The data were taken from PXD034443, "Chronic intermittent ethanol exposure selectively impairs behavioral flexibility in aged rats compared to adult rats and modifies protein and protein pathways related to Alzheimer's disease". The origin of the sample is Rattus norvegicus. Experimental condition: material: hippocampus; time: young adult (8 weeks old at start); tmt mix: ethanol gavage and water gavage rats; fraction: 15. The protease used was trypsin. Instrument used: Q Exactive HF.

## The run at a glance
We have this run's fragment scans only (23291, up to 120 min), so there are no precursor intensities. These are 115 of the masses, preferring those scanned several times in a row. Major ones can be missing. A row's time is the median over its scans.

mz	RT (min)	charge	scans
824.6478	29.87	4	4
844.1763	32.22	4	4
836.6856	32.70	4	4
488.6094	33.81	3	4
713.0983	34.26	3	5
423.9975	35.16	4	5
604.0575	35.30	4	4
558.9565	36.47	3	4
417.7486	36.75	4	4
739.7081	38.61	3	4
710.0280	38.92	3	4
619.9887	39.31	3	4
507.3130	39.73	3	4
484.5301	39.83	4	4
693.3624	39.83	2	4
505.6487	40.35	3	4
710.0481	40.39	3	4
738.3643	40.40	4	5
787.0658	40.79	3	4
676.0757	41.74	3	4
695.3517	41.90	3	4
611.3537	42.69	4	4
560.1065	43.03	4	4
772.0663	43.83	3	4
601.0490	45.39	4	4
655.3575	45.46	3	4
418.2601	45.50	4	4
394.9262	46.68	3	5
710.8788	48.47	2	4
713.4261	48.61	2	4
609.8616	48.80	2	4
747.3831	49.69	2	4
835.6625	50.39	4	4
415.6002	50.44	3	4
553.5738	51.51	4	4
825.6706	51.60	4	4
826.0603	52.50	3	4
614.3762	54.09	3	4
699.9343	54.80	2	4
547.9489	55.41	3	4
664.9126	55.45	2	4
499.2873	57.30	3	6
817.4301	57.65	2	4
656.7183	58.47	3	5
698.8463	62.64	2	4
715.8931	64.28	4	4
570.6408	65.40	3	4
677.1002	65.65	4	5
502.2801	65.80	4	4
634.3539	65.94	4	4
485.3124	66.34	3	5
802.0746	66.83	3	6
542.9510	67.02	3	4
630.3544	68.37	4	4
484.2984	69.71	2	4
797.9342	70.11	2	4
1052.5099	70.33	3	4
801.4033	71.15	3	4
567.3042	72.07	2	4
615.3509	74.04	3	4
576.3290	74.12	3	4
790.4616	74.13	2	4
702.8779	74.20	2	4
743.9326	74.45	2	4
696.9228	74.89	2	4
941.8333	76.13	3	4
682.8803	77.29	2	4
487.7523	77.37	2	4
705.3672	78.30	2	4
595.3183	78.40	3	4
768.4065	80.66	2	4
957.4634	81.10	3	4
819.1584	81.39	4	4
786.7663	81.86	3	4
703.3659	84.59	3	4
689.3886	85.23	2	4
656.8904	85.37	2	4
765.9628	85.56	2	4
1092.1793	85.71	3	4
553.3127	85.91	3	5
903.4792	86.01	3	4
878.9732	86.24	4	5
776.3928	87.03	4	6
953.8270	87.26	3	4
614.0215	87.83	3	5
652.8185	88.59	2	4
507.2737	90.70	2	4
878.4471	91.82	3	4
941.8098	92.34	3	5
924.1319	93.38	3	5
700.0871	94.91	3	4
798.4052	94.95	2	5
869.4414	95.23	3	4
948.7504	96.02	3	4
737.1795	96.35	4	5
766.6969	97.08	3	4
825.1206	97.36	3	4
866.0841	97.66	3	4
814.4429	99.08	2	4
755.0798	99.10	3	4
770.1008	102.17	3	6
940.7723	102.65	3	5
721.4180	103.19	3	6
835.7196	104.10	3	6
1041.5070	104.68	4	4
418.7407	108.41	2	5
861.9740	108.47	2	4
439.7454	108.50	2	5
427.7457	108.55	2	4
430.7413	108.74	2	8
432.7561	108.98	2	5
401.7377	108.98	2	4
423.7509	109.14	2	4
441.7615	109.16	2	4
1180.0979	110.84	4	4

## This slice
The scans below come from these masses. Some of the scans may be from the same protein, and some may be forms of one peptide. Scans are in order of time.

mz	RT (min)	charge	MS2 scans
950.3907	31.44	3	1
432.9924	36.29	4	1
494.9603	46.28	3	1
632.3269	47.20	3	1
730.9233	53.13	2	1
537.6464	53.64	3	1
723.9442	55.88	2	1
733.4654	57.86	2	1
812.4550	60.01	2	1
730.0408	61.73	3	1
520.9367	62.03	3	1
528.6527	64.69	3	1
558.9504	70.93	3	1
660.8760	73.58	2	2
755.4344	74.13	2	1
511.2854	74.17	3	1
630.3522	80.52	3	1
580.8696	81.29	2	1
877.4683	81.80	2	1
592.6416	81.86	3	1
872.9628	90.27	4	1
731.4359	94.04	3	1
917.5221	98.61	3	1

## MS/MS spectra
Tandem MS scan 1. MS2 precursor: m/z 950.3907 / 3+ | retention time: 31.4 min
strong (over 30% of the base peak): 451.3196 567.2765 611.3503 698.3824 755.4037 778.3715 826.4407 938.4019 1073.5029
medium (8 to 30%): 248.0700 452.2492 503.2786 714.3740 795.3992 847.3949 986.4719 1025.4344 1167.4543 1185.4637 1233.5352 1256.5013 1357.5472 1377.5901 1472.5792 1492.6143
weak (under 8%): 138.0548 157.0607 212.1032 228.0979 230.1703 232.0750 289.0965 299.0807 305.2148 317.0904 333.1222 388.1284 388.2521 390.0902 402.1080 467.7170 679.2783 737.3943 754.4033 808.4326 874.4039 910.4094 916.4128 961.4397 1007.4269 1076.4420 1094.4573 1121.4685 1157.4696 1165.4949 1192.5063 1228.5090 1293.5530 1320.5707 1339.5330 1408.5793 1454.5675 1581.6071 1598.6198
Ion assignments: 451.3196 = y1 +K[+304.2071] | 611.3503 = y2 +C[+57.0215] | 698.3824 = y3 +S | 755.4037 = y4 +G | 826.4407 = y5 +A | 986.4719 = y6 +C[+57.0215] | 1073.5029 = y7 +S | 1233.5352 = y8 +C[+57.0215] | 1320.5707 = y9 +S | 1377.5901 = y10 +G | 1492.6143 = y11 +D | 452.2492 = b1 +[+304.2071]-M[+15.9949] | 567.2765 = b2 +D | 778.3715 = b4 +PN | 938.4019 = b5 +C[+57.0215] | 1025.4344 = b6 +S | 1185.4637 = b7 +C[+57.0215] | 1256.5013 = b8 +A | 1357.5472 = b9 +T | 1472.5792 = b10 +D | 737.3943 = y4-H2O | 808.4326 = y5-H2O | 503.2786 = b2-CH4SO | 714.3740 = b4-CH4SO | 874.4039 = b5-CH4SO | 961.4397 = b6-CH4SO | 1007.4269 = b6-H2O | 1121.4685 = b7-CH4SO | 1167.4543 = b7-H2O | 1192.5063 = b8-CH4SO | 1293.5530 = b9-CH4SO | 1339.5330 = b9-H2O | 1408.5793 = b10-CH4SO | 1454.5675 = b10-H2O | 1598.6198 = b12-H2O | 910.4094 = a5 | 1157.4696 = a7 | 1228.5090 = a8 | 212.1032 = int. PN | 232.0750 = int. C[+57.0215]A | 248.0700 = int. C[+57.0215]S | 289.0965 = int. C[+57.0215]AG | 333.1222 = int. C[+57.0215]AT | 305.2148 = tag ion
Rank 1: [+304.2071]-M[+15.9949]DPNC[+57.0215]SC[+57.0215]ATDGSC[+57.0215]SC[+57.0215]AGSC[+57.0215]K[+304.2071] (very high, 99%)
Source protein: Metallothionein-2 (Mt2, P04355)

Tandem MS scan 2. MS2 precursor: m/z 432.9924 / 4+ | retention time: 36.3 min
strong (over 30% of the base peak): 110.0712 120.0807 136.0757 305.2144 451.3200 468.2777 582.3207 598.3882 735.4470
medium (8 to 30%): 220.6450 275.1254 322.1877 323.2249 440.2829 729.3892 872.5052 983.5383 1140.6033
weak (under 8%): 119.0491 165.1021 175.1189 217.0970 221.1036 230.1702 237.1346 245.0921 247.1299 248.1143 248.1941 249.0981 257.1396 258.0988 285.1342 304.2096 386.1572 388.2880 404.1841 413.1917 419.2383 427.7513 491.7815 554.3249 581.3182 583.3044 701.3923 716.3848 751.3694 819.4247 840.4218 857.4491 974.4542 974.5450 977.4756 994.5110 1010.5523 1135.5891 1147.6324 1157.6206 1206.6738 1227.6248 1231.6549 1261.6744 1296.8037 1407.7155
Ion assignments: 451.3200 = y1 +K[+304.2071] | 598.3882 = y2 +F | 735.4470 = y3 +H | 872.5052 = y4 +H | 1147.6324 = y6 +FQ | 1261.6744 = y7 +N | 468.2777 = b1 +[+304.2071]-Y | 582.3207 = b2 +N | 729.3892 = b3 +F | 857.4491 = b4 +Q | 994.5110 = b5 +H | 983.5383 = y5-NH3 | 840.4218 = b4-NH3 | 977.4756 = b5-NH3 | 440.2829 = a1 | 554.3249 = a2 | 701.3923 = a3 | 247.1299 = int. HH-CO | 257.1396 = int. HF-CO | 275.1254 = int. HH | 285.1342 = int. HF | 413.1917 = int. FQH | 110.0712 = imm H | 120.0807 = imm F | 136.0757 = imm Y | 305.2144 = tag ion
Rank 1: [+304.2071]-YNFQHHFK[+304.2071] (very high, 99%)
Source protein: Inter alpha-trypsin inhibitor, heavy chain 4 (Itih4, F7EYF5)

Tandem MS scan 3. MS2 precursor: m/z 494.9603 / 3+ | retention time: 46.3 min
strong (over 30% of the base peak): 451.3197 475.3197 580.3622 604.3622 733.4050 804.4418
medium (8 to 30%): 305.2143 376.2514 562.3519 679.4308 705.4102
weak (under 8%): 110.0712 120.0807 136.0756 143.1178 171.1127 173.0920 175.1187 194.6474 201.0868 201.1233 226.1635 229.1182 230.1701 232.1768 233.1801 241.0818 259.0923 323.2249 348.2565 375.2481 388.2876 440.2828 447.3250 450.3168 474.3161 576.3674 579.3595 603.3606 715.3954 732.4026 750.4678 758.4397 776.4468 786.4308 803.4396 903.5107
Ion assignments: 451.3197 = y1 +K[+304.2071] | 226.1635 = y1++ | 580.3622 = y2 +E | 679.4308 = y3 +V | 750.4678 = y4 +A | 376.2514 = b1 +[+304.2071]-A | 475.3197 = b2 +V | 604.3622 = b3 +E | 733.4050 = b4 +E | 804.4418 = b5 +A | 903.5107 = b6 +V | 562.3519 = y2-H2O | 715.3954 = b4-H2O | 786.4308 = b5-H2O | 348.2565 = a1 | 447.3250 = a2 | 576.3674 = a3 | 705.4102 = a4 | 776.4468 = a5 | 143.1178 = int. AV-CO | 171.1127 = int. AV | 173.0920 = int. EA-CO | 201.0868 = int. EA | 201.1233 = int. VE-CO | 229.1182 = int. VE | 241.0818 = int. EE-H2O | 259.0923 = int. EE | 305.2143 = tag ion
Rank 1: [+304.2071]-AVEEAVEK[+304.2071] (very high, 99%)
Source protein: Conserved oligomeric Golgi complex subunit 8 (Cog8, A6IYY8)

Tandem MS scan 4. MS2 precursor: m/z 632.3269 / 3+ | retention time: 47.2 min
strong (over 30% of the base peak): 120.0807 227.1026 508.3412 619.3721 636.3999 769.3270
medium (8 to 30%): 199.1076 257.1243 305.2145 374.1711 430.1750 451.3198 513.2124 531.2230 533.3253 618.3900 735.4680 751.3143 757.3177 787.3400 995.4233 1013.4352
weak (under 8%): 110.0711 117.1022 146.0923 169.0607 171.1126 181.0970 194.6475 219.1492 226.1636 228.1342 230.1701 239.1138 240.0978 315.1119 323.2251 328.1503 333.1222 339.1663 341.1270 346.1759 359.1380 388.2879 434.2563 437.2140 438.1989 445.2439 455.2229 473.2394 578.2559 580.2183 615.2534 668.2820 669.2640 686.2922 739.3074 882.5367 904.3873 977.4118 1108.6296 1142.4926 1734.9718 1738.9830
Ion assignments: 451.3198 = y1 +K[+304.2071] | 226.1636 = y1++ | 508.3412 = y2 +G | 636.3999 = y3 +Q | 735.4680 = y4 +V | 882.5367 = y5 +F | 1108.6296 = y7 +PE | 257.1243 = b2 +QQ | 455.2229 = b4 +PT | 615.2534 = b5 +C[+57.0215] | 686.2922 = b6 +A | 787.3400 = b7 +T | 1013.4352 = b9 +PE | 618.3900 = y3-H2O | 619.3721 = y3-NH3 | 239.1138 = b2-H2O | 240.0978 = b2-NH3 | 437.2140 = b4-H2O | 438.1989 = b4-NH3 | 668.2820 = b6-H2O | 669.2640 = b6-NH3 | 769.3270 = b7-H2O | 995.4233 = b9-H2O | 1142.4926 = b10-H2O | 171.1126 = int. PT-CO | 181.0970 = int. PT-H2O | 199.1076 = int. PT | 227.1026 = int. PE | 228.1342 = int. VQ | 315.1119 = int. TC[+57.0215]A-H2O | 328.1503 = int. TPE | 333.1222 = int. TC[+57.0215]A | 341.1270 = int. PTC[+57.0215]-H2O | 359.1380 = int. PTC[+57.0215] | 374.1711 = int. PEF | 430.1750 = int. PTC[+57.0215]A | 473.2394 = int. PEFV | 531.2230 = int. PTC[+57.0215]AT | 120.0807 = imm F | 305.2145 = tag ion
Rank 1: QQPTC[+57.0215]ATPEFVQGK[+304.2071] (very high, 99%)
Source protein: Leucine rich repeat neuronal 6A, isoform CRA_a (Lingo1, A6J4R0)

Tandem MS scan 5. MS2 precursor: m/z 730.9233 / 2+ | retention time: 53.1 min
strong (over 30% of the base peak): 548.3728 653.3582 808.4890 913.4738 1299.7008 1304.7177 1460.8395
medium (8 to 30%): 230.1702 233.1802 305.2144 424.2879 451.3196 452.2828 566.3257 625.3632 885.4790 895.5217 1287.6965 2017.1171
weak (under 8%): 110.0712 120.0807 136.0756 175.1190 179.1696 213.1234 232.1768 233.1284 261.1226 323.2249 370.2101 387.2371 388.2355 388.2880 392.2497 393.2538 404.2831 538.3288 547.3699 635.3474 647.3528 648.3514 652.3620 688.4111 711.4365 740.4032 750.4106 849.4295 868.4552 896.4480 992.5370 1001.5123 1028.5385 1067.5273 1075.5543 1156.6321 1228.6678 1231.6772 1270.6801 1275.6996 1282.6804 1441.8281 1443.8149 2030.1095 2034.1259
Ion assignments: 451.3196 = y1 +K[+304.2071] | 548.3728 = y2 +P | 711.4365 = y3 +Y | 808.4890 = y4 +P | 895.5217 = y5 +S | 452.2828 = b1 +[+304.2071]-F | 566.3257 = b2 +N | 653.3582 = b3 +S | 750.4106 = b4 +P | 913.4738 = b5 +Y | 992.5370 = y6-NH3 | 635.3474 = b3-H2O | 896.4480 = b5-NH3 | 424.2879 = a1 | 538.3288 = a2 | 625.3632 = a3 | 885.4790 = a5 | 1460.8395 = precursor | 233.1284 = int. PY-CO | 261.1226 = int. PY | 120.0807 = imm F | 136.0756 = imm Y | 305.2144 = tag ion
Rank 1: [+304.2071]-FNSPYPK[+304.2071] (very high, 99%)
Source protein: Myelin-associated glycoprotein (Mag, P07722)

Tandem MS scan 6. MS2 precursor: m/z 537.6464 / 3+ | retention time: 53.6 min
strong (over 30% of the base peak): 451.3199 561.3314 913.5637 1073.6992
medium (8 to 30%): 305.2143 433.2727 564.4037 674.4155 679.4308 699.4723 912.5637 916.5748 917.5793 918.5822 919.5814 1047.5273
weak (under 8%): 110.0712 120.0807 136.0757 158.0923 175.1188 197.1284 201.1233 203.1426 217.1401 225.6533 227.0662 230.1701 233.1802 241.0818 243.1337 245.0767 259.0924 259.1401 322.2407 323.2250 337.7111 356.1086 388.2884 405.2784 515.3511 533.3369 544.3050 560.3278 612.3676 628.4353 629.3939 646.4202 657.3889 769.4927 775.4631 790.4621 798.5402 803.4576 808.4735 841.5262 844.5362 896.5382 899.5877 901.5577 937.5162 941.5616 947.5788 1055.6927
Ion assignments: 451.3199 = y1 +K[+304.2071] | 564.4037 = y2 +L | 679.4308 = y3 +D | 808.4735 = y4 +E | 937.5162 = y5 +E | 433.2727 = b1 +[+304.2071]-Q | 561.3314 = b2 +Q | 674.4155 = b3 +L | 803.4576 = b4 +E | 1047.5273 = b6 +ED | 790.4621 = y4-H2O | 544.3050 = b2-NH3 | 657.3889 = b3-NH3 | 405.2784 = a1 | 533.3369 = a2 | 646.4202 = a3 | 775.4631 = a4 | 305.2143 = tag ion
Rank 1: [+304.2071]-QQLEEDLK[+304.2071] (very high, 99%)
Source protein: Voltage-dependent L-type calcium channel subunit alpha-1C (Cacna1c, P22002) (or a close relative)

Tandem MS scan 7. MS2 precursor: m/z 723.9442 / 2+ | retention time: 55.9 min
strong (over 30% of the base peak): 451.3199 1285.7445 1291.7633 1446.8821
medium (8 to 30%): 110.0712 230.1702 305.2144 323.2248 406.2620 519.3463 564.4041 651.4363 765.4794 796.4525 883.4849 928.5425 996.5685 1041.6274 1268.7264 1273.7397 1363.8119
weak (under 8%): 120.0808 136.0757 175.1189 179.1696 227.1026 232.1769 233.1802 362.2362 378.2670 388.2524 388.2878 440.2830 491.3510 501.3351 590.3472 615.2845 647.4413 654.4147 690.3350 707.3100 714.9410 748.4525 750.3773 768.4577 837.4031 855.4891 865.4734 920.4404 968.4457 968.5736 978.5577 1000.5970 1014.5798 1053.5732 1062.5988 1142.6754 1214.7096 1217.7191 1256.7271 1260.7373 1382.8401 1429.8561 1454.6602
Ion assignments: 451.3199 = y1 +K[+304.2071] | 564.4041 = y2 +I | 651.4363 = y3 +S | 765.4794 = y4 +N | 928.5425 = y5 +Y | 1041.6274 = y6 +L | 406.2620 = b1 +[+304.2071]-T | 519.3463 = b2 +L | 796.4525 = b4 +YN | 883.4849 = b5 +S | 996.5685 = b6 +I | 748.4525 = y4-NH3 | 501.3351 = b2-H2O | 865.4734 = b5-H2O | 978.5577 = b6-H2O | 378.2670 = a1 | 491.3510 = a2 | 654.4147 = a3 | 768.4577 = a4 | 855.4891 = a5 | 968.5736 = a6 | 714.9410 = precursor-H2O++ | 1446.8821 = precursor | 136.0757 = imm Y | 305.2144 = tag ion
Rank 1: [+304.2071]-TLYNSIK[+304.2071] (very high, 99%)
Source protein: Pleckstrin and Sec7 domain containing 2 (Psd2, A0ABK0L6K1)

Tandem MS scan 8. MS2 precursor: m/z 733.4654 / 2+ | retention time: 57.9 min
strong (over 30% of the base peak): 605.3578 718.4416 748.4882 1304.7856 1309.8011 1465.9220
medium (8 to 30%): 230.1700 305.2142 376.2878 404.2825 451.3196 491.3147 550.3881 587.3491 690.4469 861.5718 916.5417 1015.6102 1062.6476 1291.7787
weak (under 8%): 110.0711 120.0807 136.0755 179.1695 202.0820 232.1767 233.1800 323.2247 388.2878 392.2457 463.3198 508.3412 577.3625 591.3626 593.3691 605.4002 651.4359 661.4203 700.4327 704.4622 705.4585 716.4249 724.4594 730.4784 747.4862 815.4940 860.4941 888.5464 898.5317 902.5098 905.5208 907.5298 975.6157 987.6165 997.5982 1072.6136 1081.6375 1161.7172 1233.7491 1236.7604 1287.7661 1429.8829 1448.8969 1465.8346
Ion assignments: 451.3196 = y1 +K[+304.2071] | 550.3881 = y2 +V | 651.4359 = y3 +T | 748.4882 = y4 +P | 861.5718 = y5 +L | 975.6157 = y6 +N | 1062.6476 = y7 +S | 404.2825 = b1 +[+304.2071]-V | 491.3147 = b2 +S | 605.3578 = b3 +N | 718.4416 = b4 +L | 815.4940 = b5 +P | 916.5417 = b6 +T | 1015.6102 = b7 +V | 730.4784 = y4-H2O | 587.3491 = b3-H2O | 700.4327 = b4-H2O | 898.5317 = b6-H2O | 997.5982 = b7-H2O | 376.2878 = a1 | 463.3198 = a2 | 577.3625 = a3 | 690.4469 = a4 | 888.5464 = a6 | 987.6165 = a7 | 724.4594 = precursor-H2O++ | 1465.9220 = precursor | 202.0820 = int. SN | 305.2142 = tag ion
Rank 1: [+304.2071]-VSNLPTVK[+304.2071] (very high, 99%)
Source protein: Glutathione S-transferase alpha-3 (Gsta3, P04904) (or a close relative)

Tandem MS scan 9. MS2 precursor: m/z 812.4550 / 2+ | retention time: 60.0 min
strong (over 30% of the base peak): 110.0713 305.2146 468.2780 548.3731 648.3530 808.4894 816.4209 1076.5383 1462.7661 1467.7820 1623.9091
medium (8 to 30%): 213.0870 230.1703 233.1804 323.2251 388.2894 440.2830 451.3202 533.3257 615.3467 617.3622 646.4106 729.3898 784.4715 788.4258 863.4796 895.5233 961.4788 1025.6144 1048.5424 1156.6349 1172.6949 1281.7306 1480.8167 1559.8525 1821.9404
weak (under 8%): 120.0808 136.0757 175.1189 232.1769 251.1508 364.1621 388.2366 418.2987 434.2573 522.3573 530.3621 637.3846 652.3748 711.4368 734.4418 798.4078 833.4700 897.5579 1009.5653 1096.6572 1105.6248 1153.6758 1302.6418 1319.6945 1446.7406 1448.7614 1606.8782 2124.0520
Compared with scan 5, this peptide measures about 163.06 Da heavier. Recurring here: that scan's y1, y2, y3, y4 and y5. Shifted by that mass: scan 5's b1 to 615.3467 (b2 here), b2 to 729.3898 (b3 here), b3 to 816.4209 (b4 here), b5 to 1076.5383 (b6 here).
Ion assignments: 451.3202 = y1 +K[+304.2071] | 548.3731 = y2 +P | 711.4368 = y3 +Y | 808.4894 = y4 +P | 895.5233 = y5 +S | 1009.5653 = y6 +N | 1156.6349 = y7 +F | 468.2780 = b1 +[+304.2071]-Y | 615.3467 = b2 +F | 729.3898 = b3 +N | 816.4209 = b4 +S | 1076.5383 = b6 +PY | 530.3621 = y2-H2O | 798.4078 = b4-H2O | 440.2830 = a1 | 788.4258 = a4 | 1048.5424 = a6 | 1623.9091 = precursor | 120.0808 = imm F | 136.0757 = imm Y | 305.2146 = tag ion
Rank 1: [+304.2071]-YFNSPYPK[+304.2071] (very high, 99%)
Source protein: Myelin-associated glycoprotein (Mag, P07722)

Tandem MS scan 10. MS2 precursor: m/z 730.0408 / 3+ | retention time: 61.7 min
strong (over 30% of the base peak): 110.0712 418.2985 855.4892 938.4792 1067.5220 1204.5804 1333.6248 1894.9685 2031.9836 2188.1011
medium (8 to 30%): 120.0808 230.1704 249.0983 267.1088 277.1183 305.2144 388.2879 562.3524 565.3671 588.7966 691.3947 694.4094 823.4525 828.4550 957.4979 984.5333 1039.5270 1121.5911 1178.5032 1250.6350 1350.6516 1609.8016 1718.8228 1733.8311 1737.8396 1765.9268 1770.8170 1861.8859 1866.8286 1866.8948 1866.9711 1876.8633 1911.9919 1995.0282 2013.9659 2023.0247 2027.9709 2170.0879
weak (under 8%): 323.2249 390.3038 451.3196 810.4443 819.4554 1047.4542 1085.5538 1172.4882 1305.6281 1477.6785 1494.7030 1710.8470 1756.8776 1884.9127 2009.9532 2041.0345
Ion assignments: 855.4892 = y4 | 984.5333 = y5 +E | 1121.5911 = y6 +H | 1250.6350 = y7 +E | 1494.7030 = y9 +ED | 1770.8170 = y11 +FE | 418.2985 = b1 +[+304.2071]-L | 565.3671 = b2 +F | 694.4094 = b3 +E | 823.4525 = b4 +E | 938.4792 = b5 +D | 1067.5220 = b6 +E | 1204.5804 = b7 +H | 1333.6248 = b8 +E | 1765.9268 = b9 +K[+304.2071] | 1894.9685 = b10 +E | 2023.0247 = b11 +Q | 277.1183 = y2-NH3 | 1477.6785 = y9-NH3 | 390.3038 = a1 | 1039.5270 = a6 | 1305.6281 = a8 | 1866.9711 = a10 | 1995.0282 = a11 | 2188.1011 = precursor | 249.0983 = int. EH-H2O | 267.1088 = int. EH | 562.3524 = int. EK[+304.2071] | 691.3947 = int. EK[+304.2071]E | 819.4554 = int. EK[+304.2071]EQ | 828.4550 = int. EHEK[+304.2071] | 110.0712 = imm H | 120.0808 = imm F | 305.2144 = tag ion
Rank 1: [+304.2071]-LFEEDEHEK[+304.2071]EQF (very high, 99%)
Source protein: A-kinase anchor protein 2 (Akap2, Q5U301)

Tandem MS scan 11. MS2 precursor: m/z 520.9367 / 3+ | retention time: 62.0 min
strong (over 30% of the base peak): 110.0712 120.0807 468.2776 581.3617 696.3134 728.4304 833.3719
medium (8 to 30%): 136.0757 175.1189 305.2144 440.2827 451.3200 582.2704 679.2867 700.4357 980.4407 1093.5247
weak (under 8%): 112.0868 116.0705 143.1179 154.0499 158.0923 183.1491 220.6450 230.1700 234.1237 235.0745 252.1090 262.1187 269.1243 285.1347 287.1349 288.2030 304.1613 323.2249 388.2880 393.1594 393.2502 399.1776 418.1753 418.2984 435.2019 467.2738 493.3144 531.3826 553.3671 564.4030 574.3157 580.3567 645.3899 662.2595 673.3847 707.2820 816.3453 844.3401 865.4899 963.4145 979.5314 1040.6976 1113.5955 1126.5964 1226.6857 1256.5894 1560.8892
Ion assignments: 175.1189 = y1 +R | 304.1613 = y2 +E | 435.2019 = y3 +M | 582.2704 = y4 +F | 696.3134 = y5 +N | 833.3719 = y6 +H | 980.4407 = y7 +F | 1093.5247 = y8 +I | 468.2776 = b1 +[+304.2071]-Y | 581.3617 = b2 +I | 728.4304 = b3 +F | 865.4899 = b4 +H | 979.5314 = b5 +N | 1126.5964 = b6 +F | 158.0923 = y1-NH3 | 287.1349 = y2-NH3 | 418.1753 = y3-NH3 | 679.2867 = y5-NH3 | 816.3453 = y6-NH3 | 963.4145 = y7-NH3 | 440.2827 = a1 | 553.3671 = a2 | 700.4357 = a3 | 234.1237 = int. NF-CO | 252.1090 = int. HN | 262.1187 = int. NF | 285.1347 = int. FH | 393.1594 = int. NFM | 399.1776 = int. FHN | 110.0712 = imm H | 112.0868 = imm R-NH3 | 120.0807 = imm F | 136.0757 = imm Y | 305.2144 = tag ion
Rank 1: [+304.2071]-YIFHNFMER (very high, 99%)
Source protein: Inter alpha-trypsin inhibitor, heavy chain 4 (Itih4, F7EYF5)

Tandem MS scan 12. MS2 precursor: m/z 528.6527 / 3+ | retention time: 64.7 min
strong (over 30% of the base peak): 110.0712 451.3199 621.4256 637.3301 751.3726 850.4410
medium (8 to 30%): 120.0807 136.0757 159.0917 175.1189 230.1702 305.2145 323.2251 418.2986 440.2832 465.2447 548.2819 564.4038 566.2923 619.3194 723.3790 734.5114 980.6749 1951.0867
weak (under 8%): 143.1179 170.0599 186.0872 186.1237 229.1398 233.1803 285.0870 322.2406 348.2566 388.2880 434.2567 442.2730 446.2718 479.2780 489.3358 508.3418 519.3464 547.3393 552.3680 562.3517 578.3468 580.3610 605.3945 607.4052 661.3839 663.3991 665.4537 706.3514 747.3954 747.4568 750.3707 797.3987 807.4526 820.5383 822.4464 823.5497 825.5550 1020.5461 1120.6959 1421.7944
Ion assignments: 451.3199 = y1 +K[+304.2071] | 564.4038 = y2 +L | 621.4256 = y3 +G | 734.5114 = y4 +L | 465.2447 = b1 +[+304.2071]-C[+57.0215] | 566.2923 = b2 +T | 637.3301 = b3 +A | 751.3726 = b4 +N | 850.4410 = b5 +V | 1020.5461 = b7 +LG | 548.2819 = b2-H2O | 619.3194 = b3-H2O | 723.3790 = a4 | 822.4464 = a5 | 186.0872 = int. AN | 305.2145 = tag ion
Rank 1: [+304.2071]-C[+57.0215]TANVLGLK[+304.2071] (very high, 99%)
Source protein: Guanylate cyclase soluble subunit alpha-2 (Gucy1a2, Q9WVI4)

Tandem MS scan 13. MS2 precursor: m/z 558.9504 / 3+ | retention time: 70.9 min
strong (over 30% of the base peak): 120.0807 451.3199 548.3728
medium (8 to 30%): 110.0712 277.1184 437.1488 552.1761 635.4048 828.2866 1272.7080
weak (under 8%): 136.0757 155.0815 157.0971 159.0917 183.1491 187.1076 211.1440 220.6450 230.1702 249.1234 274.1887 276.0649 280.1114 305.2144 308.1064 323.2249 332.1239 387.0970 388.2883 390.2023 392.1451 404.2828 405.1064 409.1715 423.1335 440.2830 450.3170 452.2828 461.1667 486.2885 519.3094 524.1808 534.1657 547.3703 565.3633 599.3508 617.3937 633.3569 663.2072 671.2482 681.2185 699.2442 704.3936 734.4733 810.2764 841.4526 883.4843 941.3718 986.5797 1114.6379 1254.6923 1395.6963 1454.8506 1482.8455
Ion assignments: 451.3199 = y1 +K[+304.2071] | 548.3728 = y2 +P | 635.4048 = y3 +S | 734.4733 = y4 +V | 277.1184 = b2 +FE | 392.1451 = b3 +D | 552.1761 = b4 +C[+57.0215] | 699.2442 = b5 +F | 828.2866 = b6 +E | 941.3718 = b7 +I | 617.3937 = y3-H2O | 534.1657 = b4-H2O | 810.2764 = b6-H2O | 249.1234 = a2 | 524.1808 = a4 | 671.2482 = a5 | 187.1076 = int. VS | 276.0649 = int. DC[+57.0215] | 280.1114 = int. C[+57.0215]F-CO | 308.1064 = int. C[+57.0215]F | 387.0970 = int. EDC[+57.0215]-H2O | 390.2023 = int. FEI | 405.1064 = int. EDC[+57.0215] | 423.1335 = int. DC[+57.0215]F | 437.1488 = int. C[+57.0215]FE | 120.0807 = imm F | 305.2144 = tag ion
Rank 1: FEDC[+57.0215]FEIVSPK[+304.2071] (very high, 99%)
Source protein: Guanylate cyclase soluble subunit alpha-2 (Gucy1a2, Q9WVI4)

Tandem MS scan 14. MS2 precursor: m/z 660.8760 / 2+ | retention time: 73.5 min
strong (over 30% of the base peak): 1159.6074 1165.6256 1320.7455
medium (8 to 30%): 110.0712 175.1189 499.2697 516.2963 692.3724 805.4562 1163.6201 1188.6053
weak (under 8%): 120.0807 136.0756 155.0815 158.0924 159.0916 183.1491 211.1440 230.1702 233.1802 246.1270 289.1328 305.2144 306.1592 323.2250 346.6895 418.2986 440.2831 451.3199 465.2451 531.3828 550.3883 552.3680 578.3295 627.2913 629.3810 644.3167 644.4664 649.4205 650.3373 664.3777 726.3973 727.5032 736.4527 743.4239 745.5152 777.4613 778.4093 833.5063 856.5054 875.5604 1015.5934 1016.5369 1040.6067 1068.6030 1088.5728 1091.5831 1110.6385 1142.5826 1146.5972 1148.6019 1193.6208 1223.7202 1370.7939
Ion assignments: 175.1189 = y1 +R | 306.1592 = y2 +M | 516.2963 = y4 +PL | 629.3810 = y5 +I | 743.4239 = y6 +N | 856.5054 = y7 +I | 465.2451 = b1 +[+304.2071]-C[+57.0215] | 578.3295 = b2 +I | 692.3724 = b3 +N | 805.4562 = b4 +I | 1015.5934 = b6 +PL | 158.0924 = y1-NH3 | 289.1328 = y2-NH3 | 499.2697 = y4-NH3 | 726.3973 = y6-NH3 | 664.3777 = a3 | 777.4613 = a4 | 1320.7455 = precursor | 305.2144 = tag ion
Rank 1: [+304.2071]-C[+57.0215]INIPLMR (very high, 99%)
Source protein: Sideroflexin-3 (Sfxn3, Q9JHY2) (or a close relative)

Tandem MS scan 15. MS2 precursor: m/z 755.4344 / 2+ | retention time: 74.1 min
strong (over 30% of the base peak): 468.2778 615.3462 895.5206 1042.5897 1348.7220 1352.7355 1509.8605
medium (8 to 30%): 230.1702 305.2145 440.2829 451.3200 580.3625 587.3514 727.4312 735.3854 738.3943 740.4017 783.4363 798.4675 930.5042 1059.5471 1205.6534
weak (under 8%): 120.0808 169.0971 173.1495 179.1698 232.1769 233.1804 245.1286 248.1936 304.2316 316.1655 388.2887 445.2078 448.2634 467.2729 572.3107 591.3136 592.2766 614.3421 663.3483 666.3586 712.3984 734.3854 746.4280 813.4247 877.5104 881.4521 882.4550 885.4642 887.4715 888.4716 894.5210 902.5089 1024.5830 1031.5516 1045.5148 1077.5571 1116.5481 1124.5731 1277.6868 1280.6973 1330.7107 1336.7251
Ion assignments: 451.3200 = y1 +K[+304.2071] | 580.3625 = y2 +E | 727.4312 = y3 +F | 798.4675 = y4 +A | 895.5206 = y5 +P | 448.2634 = y5++ | 1042.5897 = y6 +F | 468.2778 = b1 +[+304.2071]-Y | 615.3462 = b2 +F | 712.3984 = b3 +P | 783.4363 = b4 +A | 930.5042 = b5 +F | 1059.5471 = b6 +E | 877.5104 = y5-H2O | 1024.5830 = y6-H2O | 440.2829 = a1 | 587.3514 = a2 | 902.5089 = a5 | 1031.5516 = a6 | 746.4280 = precursor-H2O++ | 1509.8605 = precursor | 169.0971 = int. PA | 245.1286 = int. FP | 316.1655 = int. FPA | 445.2078 = int. PAFE | 120.0808 = imm F | 305.2145 = tag ion
Rank 1: [+304.2071]-YFPAFEK[+304.2071] (very high, 99%)
Source protein: Glutathione S-transferase alpha-3 (Gsta3, P04904) (or a close relative)

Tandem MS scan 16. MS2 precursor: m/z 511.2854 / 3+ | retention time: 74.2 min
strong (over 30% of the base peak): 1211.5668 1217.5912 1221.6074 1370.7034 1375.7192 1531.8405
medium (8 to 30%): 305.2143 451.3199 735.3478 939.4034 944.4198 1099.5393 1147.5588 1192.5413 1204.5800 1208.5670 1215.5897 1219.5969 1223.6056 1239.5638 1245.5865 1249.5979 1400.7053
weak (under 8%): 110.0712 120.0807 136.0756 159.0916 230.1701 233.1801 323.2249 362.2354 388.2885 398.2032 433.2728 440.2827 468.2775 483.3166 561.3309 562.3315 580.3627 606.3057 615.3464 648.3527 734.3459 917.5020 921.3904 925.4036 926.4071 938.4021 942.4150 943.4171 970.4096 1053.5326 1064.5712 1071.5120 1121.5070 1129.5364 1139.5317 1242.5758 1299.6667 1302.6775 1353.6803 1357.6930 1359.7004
Ion assignments: none
Rank 1: no confident match

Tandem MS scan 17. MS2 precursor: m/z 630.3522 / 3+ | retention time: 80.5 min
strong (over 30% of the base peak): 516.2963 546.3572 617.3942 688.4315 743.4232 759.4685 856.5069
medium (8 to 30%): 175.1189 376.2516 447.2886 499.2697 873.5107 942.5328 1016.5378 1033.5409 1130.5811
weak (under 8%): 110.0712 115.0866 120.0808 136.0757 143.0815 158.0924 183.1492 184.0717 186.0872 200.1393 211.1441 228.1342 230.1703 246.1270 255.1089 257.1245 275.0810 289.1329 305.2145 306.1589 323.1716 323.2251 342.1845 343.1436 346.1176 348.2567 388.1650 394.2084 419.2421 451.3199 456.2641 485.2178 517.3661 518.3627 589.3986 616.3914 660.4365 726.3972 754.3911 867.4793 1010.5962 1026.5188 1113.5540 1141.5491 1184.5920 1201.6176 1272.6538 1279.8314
Against scan 14, this peptide measures about 568.30 Da heavier. The peaks in common include scan 14's y1, y2, y4, y6 and y7. Moved by the same mass: that scan's b1 to 1033.5409 (b8 here).
Ion assignments: 175.1189 = y1 +R | 306.1589 = y2 +M | 419.2421 = y3 +L | 516.2963 = y4 +P | 743.4232 = y6 +NI | 856.5069 = y7 +I | 1016.5378 = y8 +C[+57.0215] | 1130.5811 = y9 +N | 1201.6176 = y10 +A | 1272.6538 = y11 +A | 376.2516 = b1 +[+304.2071]-A | 447.2886 = b2 +A | 546.3572 = b3 +V | 617.3942 = b4 +A | 688.4315 = b5 +A | 759.4685 = b6 +A | 873.5107 = b7 +N | 1033.5409 = b8 +C[+57.0215] | 158.0924 = y1-NH3 | 289.1329 = y2-NH3 | 499.2697 = y4-NH3 | 726.3972 = y6-NH3 | 1113.5540 = y9-NH3 | 1184.5920 = y10-NH3 | 348.2567 = a1 | 518.3627 = a3 | 589.3986 = a4 | 660.4365 = a5 | 115.0866 = int. AA-CO | 143.0815 = int. AA | 183.1492 = int. IP-CO | 186.0872 = int. AN | 200.1393 = int. IN-CO | 211.1441 = int. IP | 228.1342 = int. IN | 257.1245 = int. AAN | 275.0810 = int. NC[+57.0215] | 342.1845 = int. PLM | 346.1176 = int. ANC[+57.0215] | 388.1650 = int. NC[+57.0215]I | 305.2145 = tag ion
Rank 1: [+304.2071]-AAVAAANC[+57.0215]INIPLMR (very high, 99%)
Source protein: Sideroflexin-3 (Sfxn3, Q9JHY2) (or a close relative)

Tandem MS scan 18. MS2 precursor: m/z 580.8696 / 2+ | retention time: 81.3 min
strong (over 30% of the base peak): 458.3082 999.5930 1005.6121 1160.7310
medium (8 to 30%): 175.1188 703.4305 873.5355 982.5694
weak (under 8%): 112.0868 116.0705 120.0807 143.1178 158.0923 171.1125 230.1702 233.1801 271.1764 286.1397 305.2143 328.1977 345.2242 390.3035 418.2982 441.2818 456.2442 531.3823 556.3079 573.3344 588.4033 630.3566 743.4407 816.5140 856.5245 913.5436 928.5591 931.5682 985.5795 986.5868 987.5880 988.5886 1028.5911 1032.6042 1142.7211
Ion assignments: 175.1188 = y1 +R | 345.2242 = y3 +GL | 458.3082 = y4 +L | 573.3344 = y5 +D | 630.3566 = y6 +G | 743.4407 = y7 +L | 418.2982 = b1 +[+304.2071]-L | 531.3823 = b2 +L | 588.4033 = b3 +G | 703.4305 = b4 +D | 816.5140 = b5 +L | 873.5355 = b6 +G | 158.0923 = y1-NH3 | 271.1764 = y2-NH3 | 328.1977 = y3-NH3 | 441.2818 = y4-NH3 | 556.3079 = y5-NH3 | 390.3035 = a1 | 1160.7310 = precursor | 286.1397 = int. LGD | 112.0868 = imm R-NH3 | 305.2143 = tag ion
Rank 1: [+304.2071]-LLGDLGLR (very high, 99%)
Source protein: Myelin-associated glycoprotein (Mag, P07722)

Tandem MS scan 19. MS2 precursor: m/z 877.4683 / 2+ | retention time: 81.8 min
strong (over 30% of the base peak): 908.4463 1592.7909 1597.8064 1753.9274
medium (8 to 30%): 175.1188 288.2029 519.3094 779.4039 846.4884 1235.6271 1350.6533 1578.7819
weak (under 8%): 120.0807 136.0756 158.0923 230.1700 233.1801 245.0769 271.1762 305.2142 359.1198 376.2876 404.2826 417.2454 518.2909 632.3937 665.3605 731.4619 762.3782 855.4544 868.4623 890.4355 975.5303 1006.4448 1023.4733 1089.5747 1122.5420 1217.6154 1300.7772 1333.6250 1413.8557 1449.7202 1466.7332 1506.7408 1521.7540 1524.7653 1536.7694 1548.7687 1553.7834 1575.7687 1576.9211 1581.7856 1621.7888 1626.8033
Ion assignments: 175.1188 = y1 +R | 288.2029 = y2 +L | 417.2454 = y3 +E | 518.2909 = y4 +T | 665.3605 = y5 +F | 779.4039 = y6 +N | 908.4463 = y7 +E | 1023.4733 = y8 +D | 1122.5420 = y9 +V | 1235.6271 = y10 +L | 1350.6533 = y11 +D | 404.2826 = b1 +[+304.2071]-V | 519.3094 = b2 +D | 632.3937 = b3 +L | 731.4619 = b4 +V | 846.4884 = b5 +D | 975.5303 = b6 +E | 1089.5747 = b7 +N | 1466.7332 = b10 +FTE | 158.0923 = y1-NH3 | 271.1762 = y2-NH3 | 762.3782 = y6-NH3 | 890.4355 = y7-H2O | 1006.4448 = y8-NH3 | 1217.6154 = y10-H2O | 1333.6250 = y11-NH3 | 376.2876 = a1 | 868.4623 = precursor-H2O++ | 1753.9274 = precursor | 245.0769 = int. DE | 359.1198 = int. DEN | 120.0807 = imm F | 305.2142 = tag ion
Rank 1: [+304.2071]-VDLVDENFTELR (very high, 99%)
Source protein: Ubiquitin-conjugating enzyme E2 K (Ube2k, A0A8I6A356)

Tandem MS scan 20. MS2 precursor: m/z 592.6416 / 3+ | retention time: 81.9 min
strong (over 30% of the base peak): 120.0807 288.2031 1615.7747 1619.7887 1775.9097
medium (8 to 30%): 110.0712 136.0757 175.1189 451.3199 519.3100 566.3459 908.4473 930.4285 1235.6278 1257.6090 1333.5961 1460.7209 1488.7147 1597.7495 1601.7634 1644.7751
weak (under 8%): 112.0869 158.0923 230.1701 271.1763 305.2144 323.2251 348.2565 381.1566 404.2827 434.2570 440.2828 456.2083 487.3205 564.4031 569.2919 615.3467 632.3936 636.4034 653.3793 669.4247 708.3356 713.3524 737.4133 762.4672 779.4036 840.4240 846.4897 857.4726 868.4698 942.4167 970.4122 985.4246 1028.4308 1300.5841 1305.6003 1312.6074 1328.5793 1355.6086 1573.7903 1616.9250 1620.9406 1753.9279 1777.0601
Relative to scan 19, this peptide measures about 21.98 Da heavier. Recurring here: scan 19's b1, b2, b3, y1, y2, y6 and y7. Moved by the same mass: that scan's b5 to 868.4698, b10 to 1488.7147, y10 to 1257.6090.
Ion assignments: 175.1189 = y1 +R | 288.2031 = y2 +L | 779.4036 = y6 | 908.4473 = y7 +E | 1257.6090 = y10 +LVD[+21.9819] | 404.2827 = b1 +[+304.2071]-V | 519.3100 = b2 +D | 632.3936 = b3 +L | 868.4698 = b5 +VD[+21.9819] | 1488.7147 = b10 | 158.0923 = y1-NH3 | 271.1763 = y2-NH3 | 1028.4308 = y8-NH3 | 1355.6086 = y11-NH3 | 1460.7209 = a10 | 1775.9097 = precursor | 112.0869 = imm R-NH3 | 120.0807 = imm F | 305.2144 = tag ion
Rank 1: [+304.2071]-VDLVDENFTELR with a sodium ion in place of a proton (+21.982 Da); the site is not settled (high, 90%)
Source protein: Ubiquitin-conjugating enzyme E2 K (Ube2k, A0A8I6A356)

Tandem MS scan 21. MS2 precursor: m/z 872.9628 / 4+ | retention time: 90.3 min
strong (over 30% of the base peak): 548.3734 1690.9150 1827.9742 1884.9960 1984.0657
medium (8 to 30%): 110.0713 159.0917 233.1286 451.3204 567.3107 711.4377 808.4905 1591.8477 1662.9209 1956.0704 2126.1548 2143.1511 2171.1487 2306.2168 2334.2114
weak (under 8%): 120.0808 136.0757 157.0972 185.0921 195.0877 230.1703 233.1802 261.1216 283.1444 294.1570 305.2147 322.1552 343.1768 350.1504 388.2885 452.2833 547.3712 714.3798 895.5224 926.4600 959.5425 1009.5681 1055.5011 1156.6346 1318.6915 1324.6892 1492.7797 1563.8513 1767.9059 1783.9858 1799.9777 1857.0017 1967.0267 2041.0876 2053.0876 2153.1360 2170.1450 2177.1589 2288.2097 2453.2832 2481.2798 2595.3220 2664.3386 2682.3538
Relative to scan 9, the neutral mass is about 1864.93 Da heavier. Recurring here: that scan's y1, y2, y3, y4, y5, y6 and y7.
Ion assignments: 451.3204 = y1 +K[+304.2071] | 548.3734 = y2 +P | 711.4377 = y3 +Y | 808.4905 = y4 +P | 895.5224 = y5 +S | 1009.5681 = y6 +N | 1156.6346 = y7 +F | 452.2833 = b1 +[+304.2071]-F | 567.3107 = b2 +D | 714.3798 = b3 +F | 926.4600 = b5 +PD | 1055.5011 = b6 +E | 1324.6892 = b8 +LR | 1492.7797 = b10 +PA | 1591.8477 = b11 +V | 1690.9150 = b12 +V | 1827.9742 = b13 +H | 1884.9960 = b14 +G | 1984.0657 = b15 +V | 2170.1450 = b16 +W | 1967.0267 = b15-NH3 | 2153.1360 = b16-NH3 | 2664.3386 = b20-NH3 | 1563.8513 = a11 | 1662.9209 = a12 | 1799.9777 = a13 | 1857.0017 = a14 | 1956.0704 = a15 | 157.0972 = int. GV | 185.0921 = int. SP | 195.0877 = int. HG | 233.1286 = int. PY-CO | 261.1216 = int. PY | 294.1570 = int. VHG | 322.1552 = int. WY-CO | 343.1768 = int. GVW | 350.1504 = int. WY | 110.0713 = imm H | 120.0808 = imm F | 136.0757 = imm Y | 159.0917 = imm W | 305.2147 = tag ion
Rank 1: [+304.2071]-FDFPDELRPAVVHGVWYFNSPYPK[+304.2071] (very high, 99%)
Source protein: Myelin-associated glycoprotein (Mag, P07722)

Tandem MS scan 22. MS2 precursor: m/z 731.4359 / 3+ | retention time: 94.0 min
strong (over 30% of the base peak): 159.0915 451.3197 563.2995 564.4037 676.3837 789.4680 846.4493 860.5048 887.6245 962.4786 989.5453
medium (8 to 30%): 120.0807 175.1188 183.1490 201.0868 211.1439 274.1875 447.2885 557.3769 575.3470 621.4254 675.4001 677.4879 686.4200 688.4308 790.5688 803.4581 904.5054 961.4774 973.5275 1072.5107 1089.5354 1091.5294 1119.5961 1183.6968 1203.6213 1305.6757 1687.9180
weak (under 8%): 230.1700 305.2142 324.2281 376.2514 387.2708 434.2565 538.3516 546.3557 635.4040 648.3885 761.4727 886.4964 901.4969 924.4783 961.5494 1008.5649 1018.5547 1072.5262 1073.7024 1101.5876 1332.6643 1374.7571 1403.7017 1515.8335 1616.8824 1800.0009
Ion assignments: 451.3197 = y1 +K[+304.2071] | 564.4037 = y2 +L | 677.4879 = y3 +L | 790.5688 = y4 +L | 887.6245 = y5 +P | 1073.7024 = y6 +W | 376.2514 = b1 +[+304.2071]-A | 447.2885 = b2 +A | 575.3470 = b3 +Q | 688.4308 = b4 +L | 803.4581 = b5 +D | 904.5054 = b6 +T | 1119.5961 = b8 +SQ | 1305.6757 = b9 +W | 686.4200 = y9-H2O++ | 886.4964 = b6-H2O | 973.5275 = b7-H2O | 1101.5876 = b8-H2O | 324.2281 = int. PLL | 159.0915 = imm W | 305.2142 = tag ion
Rank 1: [+304.2071]-AAQLDTSQWPLLLK[+304.2071] (very high, 99%)
Source protein: H/ACA ribonucleoprotein complex subunit DKC1 (Dkc1, P40615)
Apparently also in the isolation window: [+304.2071]-EELIAELQDC[+57.0215]EGLIVR, 3+, precursor 731.06. Ions: 175.1188 = y1 | 274.1875 = y2 | 387.2708 = y3 | 557.3769 = y5 | 563.2995 = b2 | 676.3837 = b3 | 789.4680 = b4 | 846.4493 = y7 | 860.5048 = b5 | 961.4774 = y8 | 989.5453 = b6 | 1089.5354 = y9

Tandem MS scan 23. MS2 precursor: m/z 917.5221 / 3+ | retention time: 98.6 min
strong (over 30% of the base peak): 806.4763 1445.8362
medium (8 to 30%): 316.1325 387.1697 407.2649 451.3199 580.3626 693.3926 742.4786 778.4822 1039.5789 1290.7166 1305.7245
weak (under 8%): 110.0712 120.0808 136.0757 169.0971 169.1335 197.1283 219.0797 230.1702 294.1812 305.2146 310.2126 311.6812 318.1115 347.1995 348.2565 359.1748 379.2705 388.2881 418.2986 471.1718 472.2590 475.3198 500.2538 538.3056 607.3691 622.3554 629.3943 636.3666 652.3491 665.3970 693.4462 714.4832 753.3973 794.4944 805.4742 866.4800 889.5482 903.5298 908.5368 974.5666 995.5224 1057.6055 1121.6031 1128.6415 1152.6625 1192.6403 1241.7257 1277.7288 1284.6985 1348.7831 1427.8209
Ion assignments: 451.3199 = y1 +K[+304.2071] | 580.3626 = y2 +E | 693.4462 = y3 +L | 794.4944 = y4 +T | 908.5368 = y5 +N | 1039.5789 = y6 +M | 1152.6625 = y7 +I | 1348.7831 = y9 +PV | 1445.8362 = y10 +P | 418.2986 = b1 +[+304.2071]-I | 475.3198 = b2 +G | 622.3554 = b3 +M[+15.9949] | 693.3926 = b4 +A | 806.4763 = b5 +I | 903.5298 = b6 +P | 974.5666 = b7 +A | 1121.6031 = b8 +M[+15.9949] | 1192.6403 = b9 +A | 1305.7245 = b10 +I | 1427.8209 = y10-H2O | 629.3943 = b4-CH4SO | 742.4786 = b5-CH4SO | 1057.6055 = b8-CH4SO | 1128.6415 = b9-CH4SO | 1241.7257 = b10-CH4SO | 665.3970 = a4 | 778.4822 = a5 | 1277.7288 = a10 | 169.0971 = int. PA | 169.1335 = int. PV-CO | 197.1283 = int. PV | 219.0797 = int. M[+15.9949]A | 294.1812 = int. PPV | 310.2126 = int. PVI | 316.1325 = int. PAM[+15.9949] | 359.1748 = int. IMN | 387.1697 = int. PAM[+15.9949]A | 407.2649 = int. IPPV | 500.2538 = int. PAM[+15.9949]AI | 538.3056 = int. PPVIM | 652.3491 = int. PPVIMN | 305.2146 = tag ion
Rank 1: [+304.2071]-IGM[+15.9949]AIPAM[+15.9949]AIPPVIMNTLEK[+304.2071] (very high, 99%)
Source protein: Sideroflexin-3 (Sfxn3, Q9JHY2)

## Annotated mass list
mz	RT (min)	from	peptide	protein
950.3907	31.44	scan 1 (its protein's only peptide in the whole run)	[+304.2071]-M[+15.9949]DPNC[+57.0215]SC[+57.0215]ATDGSC[+57.0215]SC[+57.0215]AGSC[+57.0215]K[+304.2071]	Mt2 (rests on one peptide)
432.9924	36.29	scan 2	[+304.2071]-YNFQHHFK[+304.2071]	Itih4
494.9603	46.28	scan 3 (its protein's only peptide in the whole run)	[+304.2071]-AVEEAVEK[+304.2071]	Cog8 (rests on one peptide)
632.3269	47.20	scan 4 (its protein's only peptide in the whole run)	QQPTC[+57.0215]ATPEFVQGK[+304.2071]	Lingo1 (rests on one peptide)
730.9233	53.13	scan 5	[+304.2071]-FNSPYPK[+304.2071]	Mag
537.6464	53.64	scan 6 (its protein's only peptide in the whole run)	[+304.2071]-QQLEEDLK[+304.2071]	Cacna1c (or a close relative) (rests on one peptide)
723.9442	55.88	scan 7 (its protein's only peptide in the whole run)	[+304.2071]-TLYNSIK[+304.2071]	Psd2 (rests on one peptide)
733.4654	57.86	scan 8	[+304.2071]-VSNLPTVK[+304.2071]	Gsta3 (or a close relative)
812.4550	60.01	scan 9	[+304.2071]-YFNSPYPK[+304.2071]	Mag
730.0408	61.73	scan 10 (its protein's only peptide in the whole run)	[+304.2071]-LFEEDEHEK[+304.2071]EQF	Akap2 (rests on one peptide)
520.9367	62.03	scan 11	[+304.2071]-YIFHNFMER	Itih4
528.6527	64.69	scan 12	[+304.2071]-C[+57.0215]TANVLGLK[+304.2071]	Gucy1a2
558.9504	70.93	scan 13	FEDC[+57.0215]FEIVSPK[+304.2071]	Gucy1a2
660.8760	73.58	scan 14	[+304.2071]-C[+57.0215]INIPLMR	Sfxn3 (or a close relative)
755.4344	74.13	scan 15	[+304.2071]-YFPAFEK[+304.2071]	Gsta3 (or a close relative)
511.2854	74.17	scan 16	unlabelled	-
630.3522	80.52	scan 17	[+304.2071]-AAVAAANC[+57.0215]INIPLMR	Sfxn3 (or a close relative)
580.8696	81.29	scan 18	[+304.2071]-LLGDLGLR	Mag
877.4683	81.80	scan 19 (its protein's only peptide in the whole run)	[+304.2071]-VDLVDENFTELR	Ube2k (rests on one peptide)
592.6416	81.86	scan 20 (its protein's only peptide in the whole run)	[+304.2071]-VDLVDENFTELR with a sodium ion in place of a proton (+21.982 Da) (unlocalised)	Ube2k (rests on one peptide)
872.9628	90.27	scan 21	[+304.2071]-FDFPDELRPAVVHGVWYFNSPYPK[+304.2071]	Mag
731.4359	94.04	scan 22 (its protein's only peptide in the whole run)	[+304.2071]-AAQLDTSQWPLLLK[+304.2071]	Dkc1 (rests on one peptide)
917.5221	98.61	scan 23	[+304.2071]-IGM[+15.9949]AIPAM[+15.9949]AIPPVIMNTLEK[+304.2071]	Sfxn3

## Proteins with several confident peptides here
- Scans 2 and 11: 2 peptides of Inter alpha-trypsin inhibitor, heavy chain 4 (Itih4, F7EYF5). These scans cover residues 480-487 and 538-546 of its 933 residues.
- Scans 5, 9, 18 and 21: 4 peptides of Myelin-associated glycoprotein (Mag, P07722). These scans cover residues 44-67 and 91-98 of its 626 residues.
- Scans 8 and 15: 2 peptides of Glutathione S-transferase alpha-3 (Gsta3, P04904). These scans cover residues 132-138 and 188-195 of its 221 residues. Each could also come from a close relative.
- Scans 12 and 13: 2 peptides of Guanylate cyclase soluble subunit alpha-2 (Gucy1a2, Q9WVI4). These scans cover residues 155-163 and 358-368 of its 730 residues.
- Scans 14, 17 and 23: 3 peptides of Sideroflexin-3 (Sfxn3, Q9JHY2). These scans cover residues 182-196 and 233-252 of its 321 residues. 2 of the peptides could also come from a close relative.